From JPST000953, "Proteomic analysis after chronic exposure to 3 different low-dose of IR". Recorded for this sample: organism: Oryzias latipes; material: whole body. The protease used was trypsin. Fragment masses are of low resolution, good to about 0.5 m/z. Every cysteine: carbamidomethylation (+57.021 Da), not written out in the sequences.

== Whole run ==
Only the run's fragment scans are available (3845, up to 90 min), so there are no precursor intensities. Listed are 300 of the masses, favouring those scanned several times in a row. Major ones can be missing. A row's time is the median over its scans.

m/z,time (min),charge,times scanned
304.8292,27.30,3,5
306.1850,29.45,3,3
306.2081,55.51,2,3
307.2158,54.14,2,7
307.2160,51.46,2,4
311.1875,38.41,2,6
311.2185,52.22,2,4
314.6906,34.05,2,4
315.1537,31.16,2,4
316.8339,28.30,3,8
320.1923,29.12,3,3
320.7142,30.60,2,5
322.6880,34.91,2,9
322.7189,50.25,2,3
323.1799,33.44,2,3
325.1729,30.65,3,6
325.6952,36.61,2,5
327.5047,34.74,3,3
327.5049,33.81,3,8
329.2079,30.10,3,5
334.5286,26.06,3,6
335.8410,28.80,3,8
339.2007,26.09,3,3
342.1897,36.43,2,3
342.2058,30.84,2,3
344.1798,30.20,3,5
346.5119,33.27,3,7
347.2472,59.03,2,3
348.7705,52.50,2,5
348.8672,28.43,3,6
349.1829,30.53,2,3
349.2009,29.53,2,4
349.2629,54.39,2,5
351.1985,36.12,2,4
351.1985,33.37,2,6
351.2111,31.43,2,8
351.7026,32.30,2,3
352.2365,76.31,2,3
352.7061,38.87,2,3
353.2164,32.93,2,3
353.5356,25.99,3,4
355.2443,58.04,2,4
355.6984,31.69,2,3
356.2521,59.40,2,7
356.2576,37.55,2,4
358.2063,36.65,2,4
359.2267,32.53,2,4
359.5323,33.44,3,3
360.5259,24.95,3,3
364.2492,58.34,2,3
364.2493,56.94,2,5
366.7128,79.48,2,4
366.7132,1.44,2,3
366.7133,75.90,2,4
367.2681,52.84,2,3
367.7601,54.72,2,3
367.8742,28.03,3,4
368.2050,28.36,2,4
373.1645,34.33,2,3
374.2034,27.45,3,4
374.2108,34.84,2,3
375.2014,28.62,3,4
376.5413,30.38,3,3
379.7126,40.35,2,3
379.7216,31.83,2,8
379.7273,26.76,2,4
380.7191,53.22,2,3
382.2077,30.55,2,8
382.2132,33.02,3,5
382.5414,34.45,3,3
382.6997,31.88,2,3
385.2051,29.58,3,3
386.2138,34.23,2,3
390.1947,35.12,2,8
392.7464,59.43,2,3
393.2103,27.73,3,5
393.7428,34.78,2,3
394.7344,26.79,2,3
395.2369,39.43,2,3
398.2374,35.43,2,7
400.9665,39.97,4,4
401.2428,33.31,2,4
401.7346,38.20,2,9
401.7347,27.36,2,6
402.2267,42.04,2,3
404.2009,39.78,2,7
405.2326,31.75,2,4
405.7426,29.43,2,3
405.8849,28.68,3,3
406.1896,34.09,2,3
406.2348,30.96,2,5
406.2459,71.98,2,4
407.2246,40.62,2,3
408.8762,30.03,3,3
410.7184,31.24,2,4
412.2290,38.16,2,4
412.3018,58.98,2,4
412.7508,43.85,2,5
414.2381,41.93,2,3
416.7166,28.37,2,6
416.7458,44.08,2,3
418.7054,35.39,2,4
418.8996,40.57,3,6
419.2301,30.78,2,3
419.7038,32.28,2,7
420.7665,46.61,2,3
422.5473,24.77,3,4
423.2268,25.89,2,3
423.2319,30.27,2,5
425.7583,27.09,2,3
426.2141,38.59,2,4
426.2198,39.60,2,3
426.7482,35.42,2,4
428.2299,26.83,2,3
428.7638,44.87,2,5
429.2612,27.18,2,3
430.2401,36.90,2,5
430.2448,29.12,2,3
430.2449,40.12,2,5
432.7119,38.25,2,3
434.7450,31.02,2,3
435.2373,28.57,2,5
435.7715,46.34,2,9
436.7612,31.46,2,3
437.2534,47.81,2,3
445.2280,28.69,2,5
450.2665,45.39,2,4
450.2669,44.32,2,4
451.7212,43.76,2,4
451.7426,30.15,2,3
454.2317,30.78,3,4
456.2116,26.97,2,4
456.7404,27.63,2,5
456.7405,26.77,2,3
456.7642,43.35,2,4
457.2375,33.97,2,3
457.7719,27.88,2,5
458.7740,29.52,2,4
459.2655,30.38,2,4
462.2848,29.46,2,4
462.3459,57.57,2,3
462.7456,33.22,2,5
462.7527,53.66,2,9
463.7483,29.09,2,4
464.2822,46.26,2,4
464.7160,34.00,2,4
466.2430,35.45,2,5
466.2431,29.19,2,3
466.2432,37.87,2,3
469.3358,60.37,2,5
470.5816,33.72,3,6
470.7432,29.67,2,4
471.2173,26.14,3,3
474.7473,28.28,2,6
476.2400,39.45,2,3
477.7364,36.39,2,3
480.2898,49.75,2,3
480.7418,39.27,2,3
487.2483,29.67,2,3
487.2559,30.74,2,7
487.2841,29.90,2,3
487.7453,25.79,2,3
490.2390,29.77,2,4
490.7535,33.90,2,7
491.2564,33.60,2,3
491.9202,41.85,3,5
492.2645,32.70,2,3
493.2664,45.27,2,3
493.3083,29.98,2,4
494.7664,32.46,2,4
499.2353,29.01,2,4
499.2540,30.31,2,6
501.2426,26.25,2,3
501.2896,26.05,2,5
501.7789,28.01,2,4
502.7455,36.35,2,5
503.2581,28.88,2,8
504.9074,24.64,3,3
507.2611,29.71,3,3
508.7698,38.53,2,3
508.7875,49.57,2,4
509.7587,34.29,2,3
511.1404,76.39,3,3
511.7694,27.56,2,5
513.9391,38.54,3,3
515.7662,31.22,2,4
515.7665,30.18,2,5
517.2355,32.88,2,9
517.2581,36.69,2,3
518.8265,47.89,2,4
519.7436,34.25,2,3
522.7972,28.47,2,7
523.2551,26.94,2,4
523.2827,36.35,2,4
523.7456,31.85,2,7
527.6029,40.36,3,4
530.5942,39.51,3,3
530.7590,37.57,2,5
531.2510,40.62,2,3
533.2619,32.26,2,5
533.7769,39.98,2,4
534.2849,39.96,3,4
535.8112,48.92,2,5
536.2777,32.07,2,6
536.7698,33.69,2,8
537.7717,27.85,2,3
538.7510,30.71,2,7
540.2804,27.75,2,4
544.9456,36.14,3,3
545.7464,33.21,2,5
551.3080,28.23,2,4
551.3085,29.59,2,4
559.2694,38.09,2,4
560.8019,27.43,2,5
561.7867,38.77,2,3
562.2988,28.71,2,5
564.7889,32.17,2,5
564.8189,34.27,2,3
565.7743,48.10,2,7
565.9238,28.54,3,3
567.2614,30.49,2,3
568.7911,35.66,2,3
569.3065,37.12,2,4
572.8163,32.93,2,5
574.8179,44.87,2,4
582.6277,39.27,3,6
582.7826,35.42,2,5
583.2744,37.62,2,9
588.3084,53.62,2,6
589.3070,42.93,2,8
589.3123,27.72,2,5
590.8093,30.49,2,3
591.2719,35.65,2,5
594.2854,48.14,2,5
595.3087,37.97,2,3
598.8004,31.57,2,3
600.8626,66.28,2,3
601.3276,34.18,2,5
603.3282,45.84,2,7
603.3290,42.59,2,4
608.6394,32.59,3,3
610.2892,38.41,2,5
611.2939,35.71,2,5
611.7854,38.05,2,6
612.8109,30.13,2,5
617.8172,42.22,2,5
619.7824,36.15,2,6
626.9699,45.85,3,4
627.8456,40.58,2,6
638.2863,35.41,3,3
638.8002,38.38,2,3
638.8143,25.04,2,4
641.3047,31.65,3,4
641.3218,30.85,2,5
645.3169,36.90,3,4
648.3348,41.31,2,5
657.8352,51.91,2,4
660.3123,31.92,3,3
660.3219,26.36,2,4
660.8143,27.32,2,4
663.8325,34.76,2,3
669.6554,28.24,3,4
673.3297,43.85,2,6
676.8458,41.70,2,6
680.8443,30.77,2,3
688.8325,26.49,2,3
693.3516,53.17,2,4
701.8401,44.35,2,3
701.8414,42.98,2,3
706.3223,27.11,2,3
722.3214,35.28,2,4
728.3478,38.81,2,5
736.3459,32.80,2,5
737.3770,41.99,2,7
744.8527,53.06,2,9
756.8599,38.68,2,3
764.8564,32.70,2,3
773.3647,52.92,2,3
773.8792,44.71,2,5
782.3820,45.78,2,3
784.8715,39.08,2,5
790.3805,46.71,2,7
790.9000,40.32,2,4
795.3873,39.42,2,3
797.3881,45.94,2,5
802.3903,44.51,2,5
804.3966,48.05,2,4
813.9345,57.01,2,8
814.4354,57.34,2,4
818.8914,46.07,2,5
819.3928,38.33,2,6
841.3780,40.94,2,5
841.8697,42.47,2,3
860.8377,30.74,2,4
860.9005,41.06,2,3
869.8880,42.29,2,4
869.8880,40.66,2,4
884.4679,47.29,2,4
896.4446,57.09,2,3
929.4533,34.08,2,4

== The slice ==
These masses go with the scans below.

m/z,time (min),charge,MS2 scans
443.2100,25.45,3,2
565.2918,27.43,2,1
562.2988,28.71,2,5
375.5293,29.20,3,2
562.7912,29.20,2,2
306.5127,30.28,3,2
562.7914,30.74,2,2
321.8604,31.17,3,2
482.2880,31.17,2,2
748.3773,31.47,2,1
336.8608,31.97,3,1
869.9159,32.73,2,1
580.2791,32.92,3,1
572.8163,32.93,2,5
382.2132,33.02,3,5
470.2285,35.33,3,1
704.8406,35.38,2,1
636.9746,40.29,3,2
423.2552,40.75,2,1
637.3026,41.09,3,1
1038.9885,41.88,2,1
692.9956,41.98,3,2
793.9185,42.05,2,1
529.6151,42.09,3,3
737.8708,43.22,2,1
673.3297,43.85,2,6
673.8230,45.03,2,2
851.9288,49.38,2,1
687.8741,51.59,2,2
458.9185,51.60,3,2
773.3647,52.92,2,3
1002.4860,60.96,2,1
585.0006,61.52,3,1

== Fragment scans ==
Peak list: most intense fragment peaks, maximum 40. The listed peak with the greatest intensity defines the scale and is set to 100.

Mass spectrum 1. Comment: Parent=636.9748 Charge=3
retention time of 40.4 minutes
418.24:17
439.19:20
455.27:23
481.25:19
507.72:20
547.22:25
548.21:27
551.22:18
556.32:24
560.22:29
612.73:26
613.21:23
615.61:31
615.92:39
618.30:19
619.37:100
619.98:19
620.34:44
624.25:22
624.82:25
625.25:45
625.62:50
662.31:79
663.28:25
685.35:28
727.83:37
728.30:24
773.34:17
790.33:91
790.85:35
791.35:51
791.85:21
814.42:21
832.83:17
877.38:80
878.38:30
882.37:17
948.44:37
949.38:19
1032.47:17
Ions assigned: 418.24 (y(4)); 547.22 (y(5)); 662.31 (y(6)); 790.33 (y(7)); 877.38 (y(8)); 439.19 (y(8)++); 948.44 (y(9)); 548.21 (y(10)++); 612.73 (y(11)++); 727.83 (y(13)++); 455.27 (b(4)); 556.32 (b(5)); 685.35 (b(6)); 814.42 (b(7)); 481.25 (b(8)++); 1032.47 (b(9)); 560.22 (b(10)++); 624.25 (b(11)++); 882.37 (b(16)++); 773.34 (y(7)-NH3); 507.72 (b(9)-H2O++); 551.22 (b(10)-H2O++); 663.28 (y(6) iso1); 878.38 (y(8) iso1); 949.38 (y(9) iso1)
ID: VKNLTEEM[Oxidation]ASQDESIAK
Match confidence: 0.99

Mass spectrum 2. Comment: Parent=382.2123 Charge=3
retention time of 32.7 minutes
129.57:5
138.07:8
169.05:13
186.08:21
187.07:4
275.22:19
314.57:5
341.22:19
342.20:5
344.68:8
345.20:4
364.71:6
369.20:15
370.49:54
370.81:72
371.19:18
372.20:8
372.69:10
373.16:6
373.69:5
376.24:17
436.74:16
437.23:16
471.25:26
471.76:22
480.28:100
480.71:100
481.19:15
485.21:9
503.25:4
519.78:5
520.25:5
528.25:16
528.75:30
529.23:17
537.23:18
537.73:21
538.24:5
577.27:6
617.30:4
Ions assigned: 275.22 (y(2)); 138.07 (y(2)++); 503.25 (y(4)); 617.30 (y(5)); 344.68 (y(6)++); 436.74 (y(8)++); 480.28 (y(9)++); 537.73 (y(10)++); 186.08 (b(2)); 528.25 (b(6)); 169.05 (b(2)-NH3); 369.20 (b(4)-NH3 or b(8)-H2O++); 376.24 (precursor-H2O+++)
ID: ANSLAANLDKK
Match confidence: 0.99

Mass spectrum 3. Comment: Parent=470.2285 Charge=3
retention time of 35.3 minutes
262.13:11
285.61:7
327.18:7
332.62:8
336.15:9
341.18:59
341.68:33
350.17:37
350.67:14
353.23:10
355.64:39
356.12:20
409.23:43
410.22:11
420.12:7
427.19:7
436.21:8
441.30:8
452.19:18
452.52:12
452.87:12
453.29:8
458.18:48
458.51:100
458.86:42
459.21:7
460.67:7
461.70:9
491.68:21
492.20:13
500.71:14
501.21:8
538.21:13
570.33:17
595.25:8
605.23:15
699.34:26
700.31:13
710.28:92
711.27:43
Ions assigned: 262.13 (y(2)); 409.23 (y(3)); 538.21 (y(4)); 595.25 (y(5)); 710.28 (y(6)); 355.64 (y(6)++); 420.12 (y(7)++); 341.18 (b(3)); 570.33 (b(5)); 285.61 (b(5)++); 699.34 (b(6)); 350.17 (b(6)++); 436.21 (b(8)++); 500.71 (b(9)++); 452.19 (b(4)-NH3); 427.19 (b(8)-H2O++); 491.68 (b(9)-H2O++); 441.30 (a(4)); 410.22 (y(3) iso1); 700.31 (b(6) iso1); 711.27 (y(6) iso1)
ID: ARLQTEN[Deamidated]GEFSR
Match confidence: 0.98

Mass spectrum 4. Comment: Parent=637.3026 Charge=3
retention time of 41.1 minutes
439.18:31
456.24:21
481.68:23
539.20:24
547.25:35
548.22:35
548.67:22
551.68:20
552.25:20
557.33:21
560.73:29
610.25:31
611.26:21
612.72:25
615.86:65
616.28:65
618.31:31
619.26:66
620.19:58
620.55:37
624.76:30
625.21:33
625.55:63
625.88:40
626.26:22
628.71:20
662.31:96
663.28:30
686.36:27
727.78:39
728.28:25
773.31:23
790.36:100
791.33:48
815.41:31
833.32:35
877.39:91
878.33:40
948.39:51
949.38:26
Compared with scan 1, the neutral mass is about 0.98 Da heavier. The peaks in common include scan 1's y(6), y(7), y(8), y(8)++, y(9), y(10)++, y(11)++ and y(13)++.
Ions assigned: 547.25 (y(5)); 662.31 (y(6)); 790.36 (y(7)); 877.39 (y(8)); 439.18 (y(8)++); 948.39 (y(9)); 548.22 (y(10)++); 612.72 (y(11)++); 727.78 (y(13)++); 456.24 (b(4)); 557.33 (b(5)); 686.36 (b(6)); 815.41 (b(7)); 481.68 (b(8)++); 560.73 (b(10)++); 625.21 (b(11)++); 773.31 (y(7)-NH3); 551.68 (b(10)-H2O++); 539.20 (b(5)-H2O or y(10)-H2O++); 663.28 (y(6) iso1); 791.33 (y(7) iso1); 878.33 (y(8) iso1); 949.38 (y(9) iso1)
ID: VKN[Deamidated]LTEEM[Oxidation]ASQDESIAK
Match confidence: 0.90

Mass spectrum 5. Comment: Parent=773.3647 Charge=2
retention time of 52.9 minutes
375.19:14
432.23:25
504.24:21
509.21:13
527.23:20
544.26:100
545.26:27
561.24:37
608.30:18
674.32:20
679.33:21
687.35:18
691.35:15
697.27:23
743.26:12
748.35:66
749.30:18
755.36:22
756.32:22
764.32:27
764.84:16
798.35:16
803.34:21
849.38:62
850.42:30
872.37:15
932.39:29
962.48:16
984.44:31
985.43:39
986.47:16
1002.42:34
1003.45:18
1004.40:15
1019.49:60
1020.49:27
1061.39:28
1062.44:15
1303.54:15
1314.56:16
Ions assigned: 544.26 (y(6)); 691.35 (y(7)); 748.35 (y(8)); 849.38 (y(9)); 962.48 (y(10)); 1019.49 (y(11)); 687.35 (y(15)++); 697.27 (b(8)); 798.35 (b(9)); 1002.42 (b(11)); 1314.56 (b(15)); 674.32 (y(7)-NH3); 509.21 (b(6)-H2O); 679.33 (b(8)-H2O); 984.44 (b(11)-H2O); 527.23 (b(6) or y(6)-NH3); 764.32 (precursor-H2O++); 545.26 (y(6) iso1); 749.30 (y(8) iso1); 850.42 (y(9) iso1); 1003.45 (b(11) iso1); 1020.49 (y(11) iso1)
ID: GDSGPP[Oxidation]GLTGFP[Oxidation]GAAGR
Match confidence: 0.70

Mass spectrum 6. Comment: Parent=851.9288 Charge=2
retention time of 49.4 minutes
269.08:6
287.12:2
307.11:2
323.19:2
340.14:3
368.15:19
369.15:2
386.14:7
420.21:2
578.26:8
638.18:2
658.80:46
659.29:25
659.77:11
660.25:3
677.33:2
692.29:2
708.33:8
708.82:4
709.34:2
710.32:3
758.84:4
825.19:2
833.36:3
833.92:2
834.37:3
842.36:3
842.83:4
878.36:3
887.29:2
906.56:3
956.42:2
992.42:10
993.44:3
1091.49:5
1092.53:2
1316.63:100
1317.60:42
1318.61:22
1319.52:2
Ions assigned: 307.11 (y(2)); 420.21 (y(3)); 878.36 (y(8)); 992.42 (y(9)); 1091.49 (y(10)); 1316.63 (y(12)); 658.80 (y(12)++); 708.33 (y(13)++); 758.84 (y(14)++); 287.12 (b(3)); 386.14 (b(4)); 710.32 (b(7)); 269.08 (b(3)-H2O); 368.15 (b(4)-H2O); 692.29 (b(7)-H2O); 842.36 (precursor-H2O++); 993.44 (y(9) iso1); 1092.53 (y(10) iso1); 1317.60 (y(12) iso1)
ID: GQTVPQVNNAAMALCK via the M+1 peak
Match confidence: 0.90

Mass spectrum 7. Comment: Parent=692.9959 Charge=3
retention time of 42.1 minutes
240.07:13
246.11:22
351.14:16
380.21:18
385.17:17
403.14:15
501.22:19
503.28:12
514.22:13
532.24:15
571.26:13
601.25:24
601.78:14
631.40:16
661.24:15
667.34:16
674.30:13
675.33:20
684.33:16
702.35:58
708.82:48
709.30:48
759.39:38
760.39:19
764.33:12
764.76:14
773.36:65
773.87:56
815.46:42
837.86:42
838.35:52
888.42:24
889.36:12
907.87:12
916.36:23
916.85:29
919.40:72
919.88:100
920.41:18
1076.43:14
Ions assigned: 246.11 (y(2)); 503.28 (y(4)); 631.40 (y(5)); 702.35 (y(6)); 759.39 (y(7)); 380.21 (y(7)++); 888.42 (y(8)); 501.22 (y(9)++); 601.25 (y(11)++); 709.30 (y(13)++); 773.36 (y(14)++); 838.35 (y(15)++); 919.88 (y(16)++); 240.07 (b(2)); 403.14 (b(3)); 532.24 (b(4)); 661.24 (b(5)); 1076.43 (b(9)); 916.85 (b(16)++); 684.33 (y(6)-H2O); 764.33 (y(14)-H2O++); 385.17 (b(3)-H2O); 514.22 (b(4)-H2O); 760.39 (y(7) iso1); 889.36 (y(8) iso1)
ID: [Gln->pyro-Glu]-QKYEESQAELEGAQKEAR
Match confidence: 0.99

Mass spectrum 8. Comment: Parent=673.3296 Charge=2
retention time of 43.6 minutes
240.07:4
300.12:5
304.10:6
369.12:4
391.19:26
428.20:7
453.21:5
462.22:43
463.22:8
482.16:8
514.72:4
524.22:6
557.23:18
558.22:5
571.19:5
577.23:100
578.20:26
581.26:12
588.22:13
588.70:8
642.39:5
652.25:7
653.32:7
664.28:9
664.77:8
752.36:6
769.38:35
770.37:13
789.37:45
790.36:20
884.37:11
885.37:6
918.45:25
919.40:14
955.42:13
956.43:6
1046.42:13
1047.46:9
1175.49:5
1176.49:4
Ions assigned: 304.10 (y(2)); 391.19 (y(3)); 462.22 (y(4)); 577.23 (y(5)); 789.37 (y(7)); 918.45 (y(8)); 1046.42 (y(9)); 1175.49 (y(10)); 588.22 (y(10)++); 300.12 (b(3)); 428.20 (b(4)); 557.23 (b(5)); 769.38 (b(7)); 884.37 (b(8)); 955.42 (b(9)); 514.72 (y(9)-H2O++); 652.25 (b(6)-H2O); 653.32 (b(6)-NH3); 752.36 (b(7)-NH3); 642.39 (a(6)); 664.28 (precursor-H2O++); 463.22 (y(4) iso1); 558.22 (b(5) iso1); 578.20 (y(5) iso1); 770.37 (b(7) iso1); 790.36 (y(7) iso1); 885.37 (b(8) iso1); 919.40 (y(8) iso1); 956.43 (b(9) iso1); 1047.46 (y(9) iso1); 1176.49 (y(10) iso1)
ID: VAEQELVDASER
Match confidence: 0.99

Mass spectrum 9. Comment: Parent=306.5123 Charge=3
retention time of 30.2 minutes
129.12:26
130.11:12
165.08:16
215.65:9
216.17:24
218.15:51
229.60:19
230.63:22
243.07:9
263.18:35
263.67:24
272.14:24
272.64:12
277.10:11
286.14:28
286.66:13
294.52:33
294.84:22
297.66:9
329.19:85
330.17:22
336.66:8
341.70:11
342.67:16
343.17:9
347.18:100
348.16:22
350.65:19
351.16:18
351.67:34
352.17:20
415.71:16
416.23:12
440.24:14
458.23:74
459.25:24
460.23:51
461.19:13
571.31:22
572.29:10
Ions assigned: 218.15 (y(2)); 347.18 (y(3)); 460.23 (y(4)); 230.63 (y(4)++); 351.67 (y(6)++); 415.71 (y(7)++); 216.17 (b(2)); 329.19 (b(3)); 458.23 (b(4)); 229.60 (b(4)++); 571.31 (b(5)); 350.65 (b(6)++); 129.12 (y(1)-H2O); 440.24 (b(4)-H2O); 286.14 (b(5)++ or y(5)-H2O++); 459.25 (b(4) iso1); 461.19 (y(4) iso1); 572.29 (b(5) iso1)
ID: SKIQ[Deamidated]LEAK
Match confidence: 0.95

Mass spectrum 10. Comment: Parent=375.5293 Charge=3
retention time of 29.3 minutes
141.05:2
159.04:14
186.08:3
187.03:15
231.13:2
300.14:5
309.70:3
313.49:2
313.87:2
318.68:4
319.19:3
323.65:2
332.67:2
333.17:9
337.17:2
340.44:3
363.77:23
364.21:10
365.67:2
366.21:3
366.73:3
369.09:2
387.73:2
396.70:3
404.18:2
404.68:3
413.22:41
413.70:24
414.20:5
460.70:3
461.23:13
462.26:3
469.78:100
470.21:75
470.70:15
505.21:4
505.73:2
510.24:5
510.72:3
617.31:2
Ions assigned: 333.17 (y(3)); 461.23 (y(4)); 617.31 (y(6)); 413.22 (y(8)++); 469.78 (y(9)++); 187.03 (b(2)); 300.14 (b(3)); 332.67 (b(7)++); 396.70 (b(8)++); 159.04 (a(2)); 462.26 (y(4) iso1)
ID: N[Deamidated]ALAHGVQSAR
Match confidence: 0.98

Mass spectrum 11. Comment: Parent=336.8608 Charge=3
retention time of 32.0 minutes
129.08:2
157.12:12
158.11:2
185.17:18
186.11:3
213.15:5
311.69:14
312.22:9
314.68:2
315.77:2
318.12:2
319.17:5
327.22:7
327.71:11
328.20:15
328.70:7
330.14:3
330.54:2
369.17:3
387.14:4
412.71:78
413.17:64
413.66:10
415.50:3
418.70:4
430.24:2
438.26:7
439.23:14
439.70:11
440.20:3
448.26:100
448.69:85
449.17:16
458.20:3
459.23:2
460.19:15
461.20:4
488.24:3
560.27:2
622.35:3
Ions assigned: 438.26 (y(3)); 622.35 (y(5)); 311.69 (y(5)++); 412.71 (y(7)++); 448.26 (y(8)++); 185.17 (b(2)); 387.14 (b(4)); 458.20 (b(5)); 439.23 (y(8)-H2O++); 157.12 (a(2))
ID: IASDALYKK
Match confidence: 0.99

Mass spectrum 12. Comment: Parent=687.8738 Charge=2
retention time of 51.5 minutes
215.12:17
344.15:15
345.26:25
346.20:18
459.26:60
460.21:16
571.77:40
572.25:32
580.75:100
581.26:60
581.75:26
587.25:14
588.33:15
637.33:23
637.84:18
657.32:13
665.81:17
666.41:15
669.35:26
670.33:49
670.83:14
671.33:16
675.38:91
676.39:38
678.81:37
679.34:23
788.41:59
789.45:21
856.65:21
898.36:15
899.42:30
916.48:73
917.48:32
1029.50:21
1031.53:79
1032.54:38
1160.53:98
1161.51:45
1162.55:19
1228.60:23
Ions assigned: 346.20 (y(3)); 459.26 (y(4)); 588.33 (y(5)); 675.38 (y(6)); 788.41 (y(7)); 916.48 (y(8)); 1031.53 (y(9)); 1160.53 (y(10)); 580.75 (y(10)++); 637.33 (y(11)++); 215.12 (b(2)); 344.15 (b(3)); 587.25 (b(5)); 1029.50 (b(9)); 1228.60 (b(11)); 657.32 (y(6)-H2O); 898.36 (b(8)-H2O); 678.81 (precursor-H2O++); 460.21 (y(4) iso1); 676.39 (y(6) iso1); 789.45 (y(7) iso1); 917.48 (y(8) iso1); 1032.54 (y(9) iso1); 1161.51 (y(10) iso1)
ID: TLEDQLSEIKAK
Match confidence: 0.99

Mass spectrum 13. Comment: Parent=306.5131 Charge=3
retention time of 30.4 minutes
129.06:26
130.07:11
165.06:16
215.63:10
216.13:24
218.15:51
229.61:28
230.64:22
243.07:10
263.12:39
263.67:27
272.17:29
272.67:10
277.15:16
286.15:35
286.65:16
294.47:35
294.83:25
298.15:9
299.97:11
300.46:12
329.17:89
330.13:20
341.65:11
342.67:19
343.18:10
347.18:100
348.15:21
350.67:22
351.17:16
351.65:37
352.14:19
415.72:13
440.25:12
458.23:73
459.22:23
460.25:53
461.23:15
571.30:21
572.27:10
Same precursor as scan 9 and at about the same time. Shared peaks include scan 9's b(4)++, b(5), b(6)++, y(2), y(3), y(4), y(6)++ and y(7)++.
Ions assigned: 218.15 (y(2)); 347.18 (y(3)); 460.25 (y(4)); 351.65 (y(6)++); 415.72 (y(7)++); 216.13 (b(2)); 329.17 (b(3)); 458.23 (b(4)); 229.61 (b(4)++); 571.30 (b(5)); 286.15 (b(5)++); 350.67 (b(6)++); 129.06 (y(1)-H2O); 440.25 (b(4)-H2O); 459.22 (b(4) iso1); 461.23 (y(4) iso1); 572.27 (b(5) iso1)
ID: SKIQ[Deamidated]LEAK
Match confidence: 0.95

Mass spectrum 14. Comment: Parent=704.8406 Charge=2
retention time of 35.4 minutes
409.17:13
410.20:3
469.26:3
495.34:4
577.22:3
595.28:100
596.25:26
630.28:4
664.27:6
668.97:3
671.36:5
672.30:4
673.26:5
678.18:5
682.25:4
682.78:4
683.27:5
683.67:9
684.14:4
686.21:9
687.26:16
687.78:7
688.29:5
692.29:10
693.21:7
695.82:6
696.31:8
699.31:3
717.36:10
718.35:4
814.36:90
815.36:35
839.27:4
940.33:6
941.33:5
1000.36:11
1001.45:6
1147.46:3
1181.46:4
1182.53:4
Same neutral mass as scan 3, at another charge and at about the same time. The peaks in common include that scan's b(6), y(3) and y(5).
Ions assigned: 409.17 (y(3)); 595.28 (y(5)); 839.27 (y(7)); 940.33 (y(8)); 1181.46 (y(10)); 469.26 (b(4)); 699.31 (b(6)); 814.36 (b(7)); 1000.36 (b(9)); 1147.46 (b(10)); 577.22 (y(5)-H2O); 692.29 (y(6)-H2O); 682.25 (b(6)-NH3); 671.36 (a(6)); 695.82 (precursor-H2O++); 410.20 (y(3) iso1); 596.25 (y(5) iso1); 815.36 (b(7) iso1); 1001.45 (b(9) iso1); 1182.53 (y(10) iso1)
ID: ARLQTEN[Deamidated]GEFSR
Match confidence: 0.99

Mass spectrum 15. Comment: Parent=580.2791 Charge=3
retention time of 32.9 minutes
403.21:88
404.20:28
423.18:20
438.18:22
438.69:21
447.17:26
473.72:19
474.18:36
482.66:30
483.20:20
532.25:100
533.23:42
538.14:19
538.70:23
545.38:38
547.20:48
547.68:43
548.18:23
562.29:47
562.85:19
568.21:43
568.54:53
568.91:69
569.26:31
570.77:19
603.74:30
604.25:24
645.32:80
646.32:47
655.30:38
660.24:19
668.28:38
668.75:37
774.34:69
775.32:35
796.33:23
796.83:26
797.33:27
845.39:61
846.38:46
Ions assigned: 403.21 (y(4)); 532.25 (y(5)); 645.32 (y(6)); 774.34 (y(7)); 845.39 (y(8)); 423.18 (y(8)++); 447.17 (b(7)++); 482.66 (b(8)++); 547.20 (b(9)++); 603.74 (b(10)++); 668.28 (b(11)++); 438.18 (b(7)-H2O++); 473.72 (b(8)-H2O++); 660.24 (b(5)-H2O or y(12)++); 796.33 (b(14)++ or y(14)-H2O++); 404.20 (y(4) iso1); 533.23 (y(5) iso1); 775.32 (y(7) iso1)
ID: QKYEESQAELEGAQK via the M+1 peak
Match confidence: 0.99

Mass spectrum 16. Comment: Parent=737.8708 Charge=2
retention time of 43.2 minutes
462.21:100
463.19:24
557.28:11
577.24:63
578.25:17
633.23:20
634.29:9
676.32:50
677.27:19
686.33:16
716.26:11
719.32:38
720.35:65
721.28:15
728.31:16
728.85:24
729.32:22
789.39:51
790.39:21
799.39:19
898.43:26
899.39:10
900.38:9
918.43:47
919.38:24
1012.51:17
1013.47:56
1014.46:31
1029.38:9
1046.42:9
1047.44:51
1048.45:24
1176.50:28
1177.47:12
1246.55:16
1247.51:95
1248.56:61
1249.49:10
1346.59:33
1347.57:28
Against scan 8, this peptide measures about 129.08 Da heavier. Recurring here: scan 8's y(4), y(5), y(7) and y(8). Shifted by that mass: scan 8's b(4) to 557.28 (b(5) here), b(5) to 686.33 (b(6) here), b(7) to 898.43 (b(8) here), b(8) to 1013.47 (b(9) here).
Ions assigned: 462.21 (y(4)); 577.24 (y(5)); 676.32 (y(6)); 789.39 (y(7)); 918.43 (y(8)); 1047.44 (y(9)); 1176.50 (y(10)); 1247.51 (y(11)); 1346.59 (y(12)); 557.28 (b(5)); 686.33 (b(6)); 799.39 (b(7)); 898.43 (b(8)); 1013.47 (b(9)); 1029.38 (y(9)-H2O); 728.85 (precursor-H2O++); 463.19 (y(4) iso1); 578.25 (y(5) iso1); 677.27 (y(6) iso1); 790.39 (y(7) iso1); 899.39 (b(8) iso1); 919.38 (y(8) iso1); 1014.46 (b(9) iso1); 1048.45 (y(9) iso1); 1177.47 (y(10) iso1); 1248.56 (y(11) iso1); 1347.57 (y(12) iso1)
ID: KVAEQ[Deamidated]ELVDASER
Match confidence: 0.98

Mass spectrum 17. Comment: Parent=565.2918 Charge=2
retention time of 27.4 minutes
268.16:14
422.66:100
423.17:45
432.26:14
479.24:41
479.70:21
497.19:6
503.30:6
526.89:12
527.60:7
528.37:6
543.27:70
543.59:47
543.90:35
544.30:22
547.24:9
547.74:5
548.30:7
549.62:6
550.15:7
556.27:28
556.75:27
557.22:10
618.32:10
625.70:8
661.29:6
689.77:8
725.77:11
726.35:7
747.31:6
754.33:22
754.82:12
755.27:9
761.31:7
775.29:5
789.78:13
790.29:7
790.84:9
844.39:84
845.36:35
Ions assigned: 432.26 (y(3)); 547.24 (y(4)); 618.32 (y(5)); 747.31 (y(6)); 844.39 (y(7)); 422.66 (y(7)++); 479.24 (y(8)++); 268.16 (b(3)-H2O); 556.27 (precursor-H2O++); 845.36 (y(7) iso1)
ID: ATIPEADKER
Match confidence: 0.50
Other candidates: ATLPEADKER, 0.50

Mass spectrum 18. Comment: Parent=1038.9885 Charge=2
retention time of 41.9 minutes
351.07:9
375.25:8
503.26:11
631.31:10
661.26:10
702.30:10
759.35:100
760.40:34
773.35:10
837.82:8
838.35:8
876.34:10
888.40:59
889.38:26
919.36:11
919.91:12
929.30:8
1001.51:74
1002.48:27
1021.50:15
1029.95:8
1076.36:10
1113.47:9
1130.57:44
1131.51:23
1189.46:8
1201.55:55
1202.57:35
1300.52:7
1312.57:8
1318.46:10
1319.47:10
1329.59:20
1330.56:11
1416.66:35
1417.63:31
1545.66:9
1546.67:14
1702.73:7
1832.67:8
The same neutral mass as scan 7, in a different charge state and at about the same time. Recurring here: scan 7's y(4), y(5), y(6), y(7), y(8), y(14)++, y(15)++ and y(16)++.
Ions assigned: 503.26 (y(4)); 631.31 (y(5)); 702.30 (y(6)); 759.35 (y(7)); 888.40 (y(8)); 1001.51 (y(9)); 1130.57 (y(10)); 1201.55 (y(11)); 1329.59 (y(12)); 1416.66 (y(13)); 1545.66 (y(14)); 773.35 (y(14)++); 838.35 (y(15)++); 919.91 (y(16)++); 661.26 (b(5)); 876.34 (b(7)); 1076.36 (b(9)); 1189.46 (b(10)); 1318.46 (b(11)); 1702.73 (b(15)); 1113.47 (y(10)-NH3); 1312.57 (y(12)-NH3); 929.30 (b(8)-H2O); 1300.52 (b(11)-H2O); 1546.67 (a(14)); 1029.95 (precursor-H2O++); 760.40 (y(7) iso1); 889.38 (y(8) iso1); 1002.48 (y(9) iso1); 1131.51 (y(10) iso1); 1202.57 (y(11) iso1); 1319.47 (b(11) iso1); 1330.56 (y(12) iso1); 1417.63 (y(13) iso1)
ID: [Gln->pyro-Glu]-QKYEESQAELEGAQKEAR
Match confidence: 0.99

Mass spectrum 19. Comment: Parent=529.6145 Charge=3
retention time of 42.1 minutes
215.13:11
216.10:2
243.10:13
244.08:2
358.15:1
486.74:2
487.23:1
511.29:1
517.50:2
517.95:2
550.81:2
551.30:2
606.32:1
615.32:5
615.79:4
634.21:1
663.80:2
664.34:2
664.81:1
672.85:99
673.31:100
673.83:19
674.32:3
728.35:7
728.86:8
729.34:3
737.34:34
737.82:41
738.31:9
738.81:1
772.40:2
Ions assigned: 772.40 (y(7)); 550.81 (y(10)++); 615.79 (y(11)++); 673.31 (y(12)++); 737.82 (y(13)++); 243.10 (b(2)); 728.35 (y(13)-H2O++); 215.13 (a(2))
ID: IEDEQSLGAQLQKK
Match confidence: 0.75
Other candidates: IEDEQALGSQLQKK, 0.15

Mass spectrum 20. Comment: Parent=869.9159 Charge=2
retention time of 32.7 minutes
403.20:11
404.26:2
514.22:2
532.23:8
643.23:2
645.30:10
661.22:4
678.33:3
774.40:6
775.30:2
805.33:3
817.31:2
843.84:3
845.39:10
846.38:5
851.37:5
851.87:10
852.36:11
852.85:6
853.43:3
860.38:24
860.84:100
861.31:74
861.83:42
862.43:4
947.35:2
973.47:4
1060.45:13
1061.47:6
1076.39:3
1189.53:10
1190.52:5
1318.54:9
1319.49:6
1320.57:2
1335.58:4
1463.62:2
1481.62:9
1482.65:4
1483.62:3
Ions assigned: 645.30 (y(6)); 774.40 (y(7)); 845.39 (y(8)); 973.47 (y(9)); 1060.45 (y(10)); 1189.53 (y(11)); 1318.54 (y(12)); 1481.62 (y(13)); 805.33 (y(14)++); 678.33 (b(5)); 1335.58 (b(11)); 514.22 (y(5)-H2O); 661.22 (b(5)-NH3); 947.35 (b(8)-NH3); 1076.39 (b(9)-NH3); 403.20 (y(4) or b(3)-NH3); 860.84 (precursor-H2O++); 861.31 (precursor-NH3++); 775.30 (y(7) iso1); 846.38 (y(8) iso1); 1061.47 (y(10) iso1); 1190.52 (y(11) iso1); 1319.49 (y(12) iso1); 1482.65 (y(13) iso1)
ID: QKYEESQAELEGAQK via the M+1 peak
Match confidence: 0.99

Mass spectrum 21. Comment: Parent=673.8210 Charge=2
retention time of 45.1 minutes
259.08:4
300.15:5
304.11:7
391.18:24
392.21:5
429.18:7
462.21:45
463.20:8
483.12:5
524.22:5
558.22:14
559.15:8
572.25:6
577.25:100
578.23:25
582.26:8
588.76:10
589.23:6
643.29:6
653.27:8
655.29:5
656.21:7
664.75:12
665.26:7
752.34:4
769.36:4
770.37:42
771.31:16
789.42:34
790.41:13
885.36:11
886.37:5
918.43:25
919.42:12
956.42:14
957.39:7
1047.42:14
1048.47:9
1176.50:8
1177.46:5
Relative to scan 8, this peptide measures about 0.98 Da heavier. The peaks in common include that scan's b(3), y(2), y(3), y(4), y(5), y(7) and y(8).
Ions assigned: 304.11 (y(2)); 391.18 (y(3)); 462.21 (y(4)); 577.25 (y(5)); 789.42 (y(7)); 918.43 (y(8)); 1047.42 (y(9)); 524.22 (y(9)++); 1176.50 (y(10)); 588.76 (y(10)++); 300.15 (b(3)); 429.18 (b(4)); 558.22 (b(5)); 770.37 (b(7)); 885.36 (b(8)); 956.42 (b(9)); 653.27 (b(6)-H2O); 752.34 (b(7)-H2O); 643.29 (a(6)); 664.75 (precursor-H2O++); 392.21 (y(3) iso1); 463.20 (y(4) iso1); 578.23 (y(5) iso1); 771.31 (b(7) iso1); 790.41 (y(7) iso1); 886.37 (b(8) iso1); 919.42 (y(8) iso1); 957.39 (b(9) iso1); 1048.47 (y(9) iso1); 1177.46 (y(10) iso1)
ID: VAEQ[Deamidated]ELVDASER
Match confidence: 0.99

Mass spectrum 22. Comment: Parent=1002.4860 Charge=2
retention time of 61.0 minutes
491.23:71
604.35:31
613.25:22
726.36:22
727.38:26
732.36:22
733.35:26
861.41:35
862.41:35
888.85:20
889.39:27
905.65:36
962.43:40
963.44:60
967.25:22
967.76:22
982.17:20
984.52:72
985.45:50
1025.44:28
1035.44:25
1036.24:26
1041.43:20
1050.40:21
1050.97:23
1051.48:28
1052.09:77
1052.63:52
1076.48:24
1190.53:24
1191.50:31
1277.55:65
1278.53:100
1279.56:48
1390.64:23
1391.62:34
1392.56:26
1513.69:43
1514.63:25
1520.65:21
Ions assigned: 491.23 (y(5)); 604.35 (y(6)); 733.35 (y(7)); 862.41 (y(8)); 963.44 (y(9)); 1076.48 (y(10)); 1191.50 (y(11)); 1278.53 (y(12)); 1391.62 (y(13)); 1520.65 (y(14)); 889.39 (y(16)++); 613.25 (b(5)); 726.36 (b(6)); 1041.43 (b(9)); 1513.69 (b(13)); 1279.56 (y(12) iso1); 1392.56 (y(13) iso1); 1514.63 (b(13) iso1)
ID: NLQQEISDLTEQ[Deamidated]LGETGK
Match confidence: 0.45
Other candidates: NLQQEISDLTEQ[Deamidated]IGETGK, 0.45

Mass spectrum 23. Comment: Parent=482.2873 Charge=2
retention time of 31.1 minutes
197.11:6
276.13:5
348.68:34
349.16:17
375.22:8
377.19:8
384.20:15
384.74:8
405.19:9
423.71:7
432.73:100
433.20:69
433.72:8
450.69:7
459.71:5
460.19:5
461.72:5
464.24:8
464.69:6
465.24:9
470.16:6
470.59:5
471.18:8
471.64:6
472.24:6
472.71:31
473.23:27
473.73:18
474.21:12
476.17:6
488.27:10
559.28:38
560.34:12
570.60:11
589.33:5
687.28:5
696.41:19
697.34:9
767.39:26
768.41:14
Ions assigned: 276.13 (y(2)); 488.27 (y(4)); 559.28 (y(5)); 696.41 (y(6)); 348.68 (y(6)++); 767.39 (y(7)); 384.20 (y(7)++); 432.73 (y(8)++); 197.11 (b(2)); 405.19 (b(4)); 476.17 (b(5)); 471.18 (y(4)-NH3); 375.22 (y(7)-H2O++); 377.19 (a(4)); 473.23 (precursor-H2O++); 560.34 (y(5) iso1); 697.34 (y(6) iso1); 768.41 (y(7) iso1)
ID: VPAHAVITR
Match confidence: 0.98

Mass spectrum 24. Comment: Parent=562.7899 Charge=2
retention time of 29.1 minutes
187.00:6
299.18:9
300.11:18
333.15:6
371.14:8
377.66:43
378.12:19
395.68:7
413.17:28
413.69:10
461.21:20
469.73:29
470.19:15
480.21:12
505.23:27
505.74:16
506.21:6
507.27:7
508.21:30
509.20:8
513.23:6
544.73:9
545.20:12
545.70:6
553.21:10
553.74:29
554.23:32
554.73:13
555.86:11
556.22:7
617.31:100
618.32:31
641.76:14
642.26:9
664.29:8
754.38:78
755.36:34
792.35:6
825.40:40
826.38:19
The same neutral mass as scan 10, in a different charge state and at about the same time. Shared peaks include that scan's b(2), b(3), y(3), y(4), y(6), y(8)++ and y(9)++.
Ions assigned: 333.15 (y(3)); 461.21 (y(4)); 617.31 (y(6)); 754.38 (y(7)); 377.66 (y(7)++); 825.40 (y(8)); 413.17 (y(8)++); 469.73 (y(9)++); 505.23 (y(10)++); 187.00 (b(2)); 300.11 (b(3)); 371.14 (b(4)); 508.21 (b(5)); 664.29 (b(7)); 792.35 (b(8)); 480.21 (a(5)); 554.23 (precursor-H2O++); 509.20 (b(5) iso1); 618.32 (y(6) iso1); 755.36 (y(7) iso1); 826.38 (y(8) iso1)
ID: N[Deamidated]ALAHGVQSAR
Match confidence: 0.95

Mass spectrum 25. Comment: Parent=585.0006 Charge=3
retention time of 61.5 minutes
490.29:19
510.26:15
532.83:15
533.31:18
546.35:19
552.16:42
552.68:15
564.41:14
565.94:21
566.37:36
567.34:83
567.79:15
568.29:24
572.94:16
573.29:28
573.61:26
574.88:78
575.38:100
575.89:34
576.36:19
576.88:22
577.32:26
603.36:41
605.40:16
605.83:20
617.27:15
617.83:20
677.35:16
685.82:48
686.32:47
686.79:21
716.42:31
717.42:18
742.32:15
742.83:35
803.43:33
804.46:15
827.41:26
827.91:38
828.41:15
Ions assigned: 490.29 (y(4)); 603.36 (y(5)); 716.42 (y(6)); 803.43 (y(7)); 617.27 (y(11)++); 685.82 (y(12)++); 742.83 (y(13)++); 827.91 (y(15)++); 552.16 (y(15)+++); 510.26 (y(9)++ or b(10)-H2O++); 804.46 (y(7) iso1)
ID: VGLLHSQNTSLINTKK
Match confidence: 0.50
Other candidates: VGLLHSQNTSLLNTKK, 0.50

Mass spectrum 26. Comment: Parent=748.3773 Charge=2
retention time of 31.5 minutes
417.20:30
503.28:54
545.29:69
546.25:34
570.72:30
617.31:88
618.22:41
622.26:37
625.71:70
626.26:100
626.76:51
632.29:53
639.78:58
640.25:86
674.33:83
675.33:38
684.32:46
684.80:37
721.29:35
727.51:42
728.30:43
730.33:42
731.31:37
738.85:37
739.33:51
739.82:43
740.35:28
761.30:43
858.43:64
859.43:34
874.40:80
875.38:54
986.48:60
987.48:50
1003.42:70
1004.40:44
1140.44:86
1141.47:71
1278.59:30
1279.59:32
Ions assigned: 503.28 (y(4)); 632.29 (y(5)); 761.30 (y(6)); 874.40 (y(7)); 1003.42 (y(8)); 1140.44 (y(9)); 570.72 (y(9)++); 684.32 (y(11)++); 622.26 (b(5)); 739.33 (precursor-H2O++); 875.38 (y(7) iso1); 1004.40 (y(8) iso1); 1141.47 (y(9) iso1)
ID: KVQHELEEAQER
Match confidence: 0.99

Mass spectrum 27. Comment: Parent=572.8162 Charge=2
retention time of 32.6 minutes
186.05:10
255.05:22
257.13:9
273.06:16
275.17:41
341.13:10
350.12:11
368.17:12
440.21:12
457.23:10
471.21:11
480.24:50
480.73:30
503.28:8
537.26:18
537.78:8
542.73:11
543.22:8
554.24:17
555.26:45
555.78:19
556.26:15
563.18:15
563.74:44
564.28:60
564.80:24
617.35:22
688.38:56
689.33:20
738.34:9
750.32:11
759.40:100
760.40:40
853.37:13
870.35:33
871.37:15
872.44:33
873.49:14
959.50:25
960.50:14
Same neutral mass as scan 2, at another charge and at about the same time. Recurring here: scan 2's b(2), y(2), y(4), y(5), y(9)++ and y(10)++.
Ions assigned: 275.17 (y(2)); 503.28 (y(4)); 617.35 (y(5)); 688.38 (y(6)); 759.40 (y(7)); 872.44 (y(8)); 959.50 (y(9)); 480.24 (y(9)++); 537.26 (y(10)++); 186.05 (b(2)); 273.06 (b(3)); 457.23 (b(5)); 870.35 (b(9)); 257.13 (y(2)-H2O); 255.05 (b(3)-H2O); 368.17 (b(4)-H2O); 440.21 (b(5)-NH3); 738.34 (b(8)-NH3); 853.37 (b(9)-NH3); 563.74 (precursor-H2O++); 689.33 (y(6) iso1); 760.40 (y(7) iso1); 871.37 (b(9) iso1); 873.49 (y(8) iso1); 960.50 (y(9) iso1)
ID: ANSLAANLDKK
Match confidence: 0.99

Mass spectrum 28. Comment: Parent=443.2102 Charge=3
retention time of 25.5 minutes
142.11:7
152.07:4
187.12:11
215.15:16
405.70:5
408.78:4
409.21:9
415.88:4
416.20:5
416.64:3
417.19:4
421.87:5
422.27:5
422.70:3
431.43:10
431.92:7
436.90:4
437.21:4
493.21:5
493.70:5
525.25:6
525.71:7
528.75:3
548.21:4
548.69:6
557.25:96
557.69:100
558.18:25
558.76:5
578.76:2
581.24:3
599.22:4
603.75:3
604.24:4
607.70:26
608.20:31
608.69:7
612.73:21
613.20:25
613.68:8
Ions assigned: 493.21 (y(8)++); 528.75 (y(9)++); 557.69 (y(10)++); 608.20 (y(11)++); 215.15 (b(2)); 187.12 (a(2))
ID: LTGAVM[Oxidation]HHGNM[Oxidation]K
Match confidence: 0.80

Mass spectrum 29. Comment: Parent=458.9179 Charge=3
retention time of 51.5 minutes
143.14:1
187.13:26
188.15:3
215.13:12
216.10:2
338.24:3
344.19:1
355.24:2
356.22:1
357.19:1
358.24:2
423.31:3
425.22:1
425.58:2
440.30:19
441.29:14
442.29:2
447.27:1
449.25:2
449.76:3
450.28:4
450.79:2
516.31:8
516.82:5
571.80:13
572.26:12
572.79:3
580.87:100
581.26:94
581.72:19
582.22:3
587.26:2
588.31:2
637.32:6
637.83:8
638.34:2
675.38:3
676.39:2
Same neutral mass as scan 12, at another charge and at about the same time. The peaks in common include that scan's b(2), y(6), y(10)++ and y(11)++.
Ions assigned: 675.38 (y(6)); 338.24 (y(6)++); 516.31 (y(9)++); 580.87 (y(10)++); 637.32 (y(11)++); 215.13 (b(2)); 571.80 (y(10)-H2O++); 187.13 (a(2)); 676.39 (y(6) iso1)
ID: TLEDQLSEIKAK
Match confidence: 0.99

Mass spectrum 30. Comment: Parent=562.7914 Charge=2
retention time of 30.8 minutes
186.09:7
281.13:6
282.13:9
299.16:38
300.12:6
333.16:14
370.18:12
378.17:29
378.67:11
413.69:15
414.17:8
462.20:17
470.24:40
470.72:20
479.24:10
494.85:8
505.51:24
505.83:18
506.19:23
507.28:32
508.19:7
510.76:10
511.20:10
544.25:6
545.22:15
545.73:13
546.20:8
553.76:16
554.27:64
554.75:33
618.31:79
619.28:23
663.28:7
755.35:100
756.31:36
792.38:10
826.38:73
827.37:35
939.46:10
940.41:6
The same neutral mass as scan 10, in a different charge state, but 2 min later. A modification may sit on another residue here, which would move the fragments between the two sites. Shared peaks include that scan's y(3), y(8)++ and y(9)++.
Ions assigned: 333.16 (y(3)); 462.20 (y(4)); 618.31 (y(6)); 755.35 (y(7)); 378.17 (y(7)++); 826.38 (y(8)); 413.69 (y(8)++); 939.46 (y(9)); 470.24 (y(9)++); 505.83 (y(10)++); 186.09 (b(2)); 299.16 (b(3)); 370.18 (b(4)); 507.28 (b(5)); 663.28 (b(7)); 792.38 (b(8)); 544.25 (y(5)-NH3); 282.13 (b(3)-NH3); 479.24 (a(5)); 553.76 (precursor-H2O++); 554.75 (precursor-NH3++); 508.19 (b(5) iso1); 619.28 (y(6) iso1); 756.31 (y(7) iso1); 827.37 (y(8) iso1); 940.41 (y(9) iso1)
ID: NALAHGVQ[Deamidated]SAR
Match confidence: 0.99

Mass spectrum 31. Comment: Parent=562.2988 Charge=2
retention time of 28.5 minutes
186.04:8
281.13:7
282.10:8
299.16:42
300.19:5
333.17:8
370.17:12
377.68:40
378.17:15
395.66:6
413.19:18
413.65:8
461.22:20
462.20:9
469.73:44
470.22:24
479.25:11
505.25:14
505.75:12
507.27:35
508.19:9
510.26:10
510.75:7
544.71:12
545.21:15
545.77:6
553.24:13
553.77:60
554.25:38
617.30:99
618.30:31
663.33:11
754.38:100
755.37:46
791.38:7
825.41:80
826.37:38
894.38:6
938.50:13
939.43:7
Relative to scan 24, this peptide measures about 0.98 Da lighter. Shared peaks include scan 24's y(4), y(6), y(7), y(7)++, y(8), y(8)++, y(9)++ and y(10)++.
Ions assigned: 333.17 (y(3)); 461.22 (y(4)); 617.30 (y(6)); 754.38 (y(7)); 377.68 (y(7)++); 825.41 (y(8)); 413.19 (y(8)++); 938.50 (y(9)); 469.73 (y(9)++); 505.25 (y(10)++); 186.04 (b(2)); 299.16 (b(3)); 370.17 (b(4)); 507.27 (b(5)); 663.33 (b(7)); 791.38 (b(8)); 281.13 (b(3)-H2O); 282.10 (b(3)-NH3); 479.25 (a(5)); 553.77 (precursor-H2O++); 554.25 (precursor-NH3++); 508.19 (b(5) iso1); 618.30 (y(6) iso1); 755.37 (y(7) iso1); 826.37 (y(8) iso1); 939.43 (y(9) iso1)
ID: NALAHGVQSAR
Match confidence: 0.99

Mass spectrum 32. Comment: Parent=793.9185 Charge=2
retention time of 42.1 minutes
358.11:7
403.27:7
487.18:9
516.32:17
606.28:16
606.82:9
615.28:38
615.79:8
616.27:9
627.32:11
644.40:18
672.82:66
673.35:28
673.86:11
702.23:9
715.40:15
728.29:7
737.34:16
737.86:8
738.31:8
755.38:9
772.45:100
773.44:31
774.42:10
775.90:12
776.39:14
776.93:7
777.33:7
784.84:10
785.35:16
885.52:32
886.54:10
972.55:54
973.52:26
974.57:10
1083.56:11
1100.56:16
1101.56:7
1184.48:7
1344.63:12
Ions assigned: 403.27 (y(3)); 516.32 (y(4)); 644.40 (y(5)); 715.40 (y(6)); 772.45 (y(7)); 885.52 (y(8)); 972.55 (y(9)); 1100.56 (y(10)); 615.79 (y(11)++); 1344.63 (y(12)); 672.82 (y(12)++); 737.34 (y(13)++); 358.11 (b(3)); 487.18 (b(4)); 702.23 (b(6)); 1184.48 (b(11)); 627.32 (y(5)-NH3); 755.38 (y(7)-NH3); 1083.56 (y(10)-NH3); 606.28 (y(11)-H2O++); 728.29 (y(13)-H2O++); 784.84 (precursor-H2O++); 773.44 (y(7) iso1); 886.54 (y(8) iso1); 973.52 (y(9) iso1); 1101.56 (y(10) iso1)
ID: IEDEQSLGAQLQKK
Match confidence: 0.99

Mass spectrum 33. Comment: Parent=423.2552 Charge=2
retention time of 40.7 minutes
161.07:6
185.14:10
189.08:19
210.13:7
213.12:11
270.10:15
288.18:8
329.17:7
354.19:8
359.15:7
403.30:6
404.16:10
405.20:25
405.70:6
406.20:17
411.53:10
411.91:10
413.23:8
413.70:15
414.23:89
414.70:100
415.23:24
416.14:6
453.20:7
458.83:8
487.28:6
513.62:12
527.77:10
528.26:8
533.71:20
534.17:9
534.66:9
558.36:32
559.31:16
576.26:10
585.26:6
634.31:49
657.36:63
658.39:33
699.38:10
Ions assigned: no ion series assigned
ID: unidentified

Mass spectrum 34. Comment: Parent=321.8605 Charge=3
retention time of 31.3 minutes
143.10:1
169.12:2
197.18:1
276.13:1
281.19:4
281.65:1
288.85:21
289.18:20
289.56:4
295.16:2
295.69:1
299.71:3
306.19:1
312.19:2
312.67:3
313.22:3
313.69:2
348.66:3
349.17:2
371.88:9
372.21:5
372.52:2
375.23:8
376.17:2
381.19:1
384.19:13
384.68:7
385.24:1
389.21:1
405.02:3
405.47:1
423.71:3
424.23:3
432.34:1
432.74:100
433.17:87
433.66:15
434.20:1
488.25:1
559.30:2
The same neutral mass as scan 23, in a different charge state and at about the same time. Recurring here: that scan's y(6)++, y(7)++ and y(8)++.
Ions assigned: 348.66 (y(6)++); 384.19 (y(7)++); 432.74 (y(8)++); 289.18 (y(8)+++); 372.21 (y(3)-NH3)
ID: VPAHAVITR
Match confidence: 0.99

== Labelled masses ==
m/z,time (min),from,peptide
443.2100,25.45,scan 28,LTGAVM[Oxidation]HHGNM[Oxidation]K (uncertain)
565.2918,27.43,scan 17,ATIPEADKER (I or L uncertain)
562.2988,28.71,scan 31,NALAHGVQSAR
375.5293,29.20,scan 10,N[Deamidated]ALAHGVQSAR
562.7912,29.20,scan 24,N[Deamidated]ALAHGVQSAR
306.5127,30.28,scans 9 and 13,SKIQ[Deamidated]LEAK
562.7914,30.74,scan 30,NALAHGVQ[Deamidated]SAR
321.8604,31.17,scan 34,VPAHAVITR
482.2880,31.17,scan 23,VPAHAVITR
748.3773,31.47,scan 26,KVQHELEEAQER
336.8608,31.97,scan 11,IASDALYKK
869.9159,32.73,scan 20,QKYEESQAELEGAQK via the M+1 peak
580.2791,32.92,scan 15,QKYEESQAELEGAQK via the M+1 peak
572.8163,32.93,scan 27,ANSLAANLDKK
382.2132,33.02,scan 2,ANSLAANLDKK
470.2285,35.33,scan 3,ARLQTEN[Deamidated]GEFSR
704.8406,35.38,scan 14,ARLQTEN[Deamidated]GEFSR
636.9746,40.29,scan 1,VKNLTEEM[Oxidation]ASQDESIAK
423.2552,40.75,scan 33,unlabelled
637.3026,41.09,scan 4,VKN[Deamidated]LTEEM[Oxidation]ASQDESIAK
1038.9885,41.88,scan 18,[Gln->pyro-Glu]-QKYEESQAELEGAQKEAR
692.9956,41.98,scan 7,[Gln->pyro-Glu]-QKYEESQAELEGAQKEAR
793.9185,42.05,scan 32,IEDEQSLGAQLQKK
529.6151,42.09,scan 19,IEDEQSLGAQLQKK (uncertain)
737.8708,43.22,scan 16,KVAEQ[Deamidated]ELVDASER
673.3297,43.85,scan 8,VAEQELVDASER
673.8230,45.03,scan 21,VAEQ[Deamidated]ELVDASER
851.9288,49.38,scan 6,GQTVPQVNNAAMALCK via the M+1 peak
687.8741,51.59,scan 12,TLEDQLSEIKAK
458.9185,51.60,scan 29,TLEDQLSEIKAK
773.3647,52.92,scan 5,GDSGPP[Oxidation]GLTGFP[Oxidation]GAAGR (uncertain)
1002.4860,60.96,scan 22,NLQQEISDLTEQ[Deamidated]LGETGK (I or L uncertain)
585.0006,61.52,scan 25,VGLLHSQNTSLINTKK (I or L uncertain)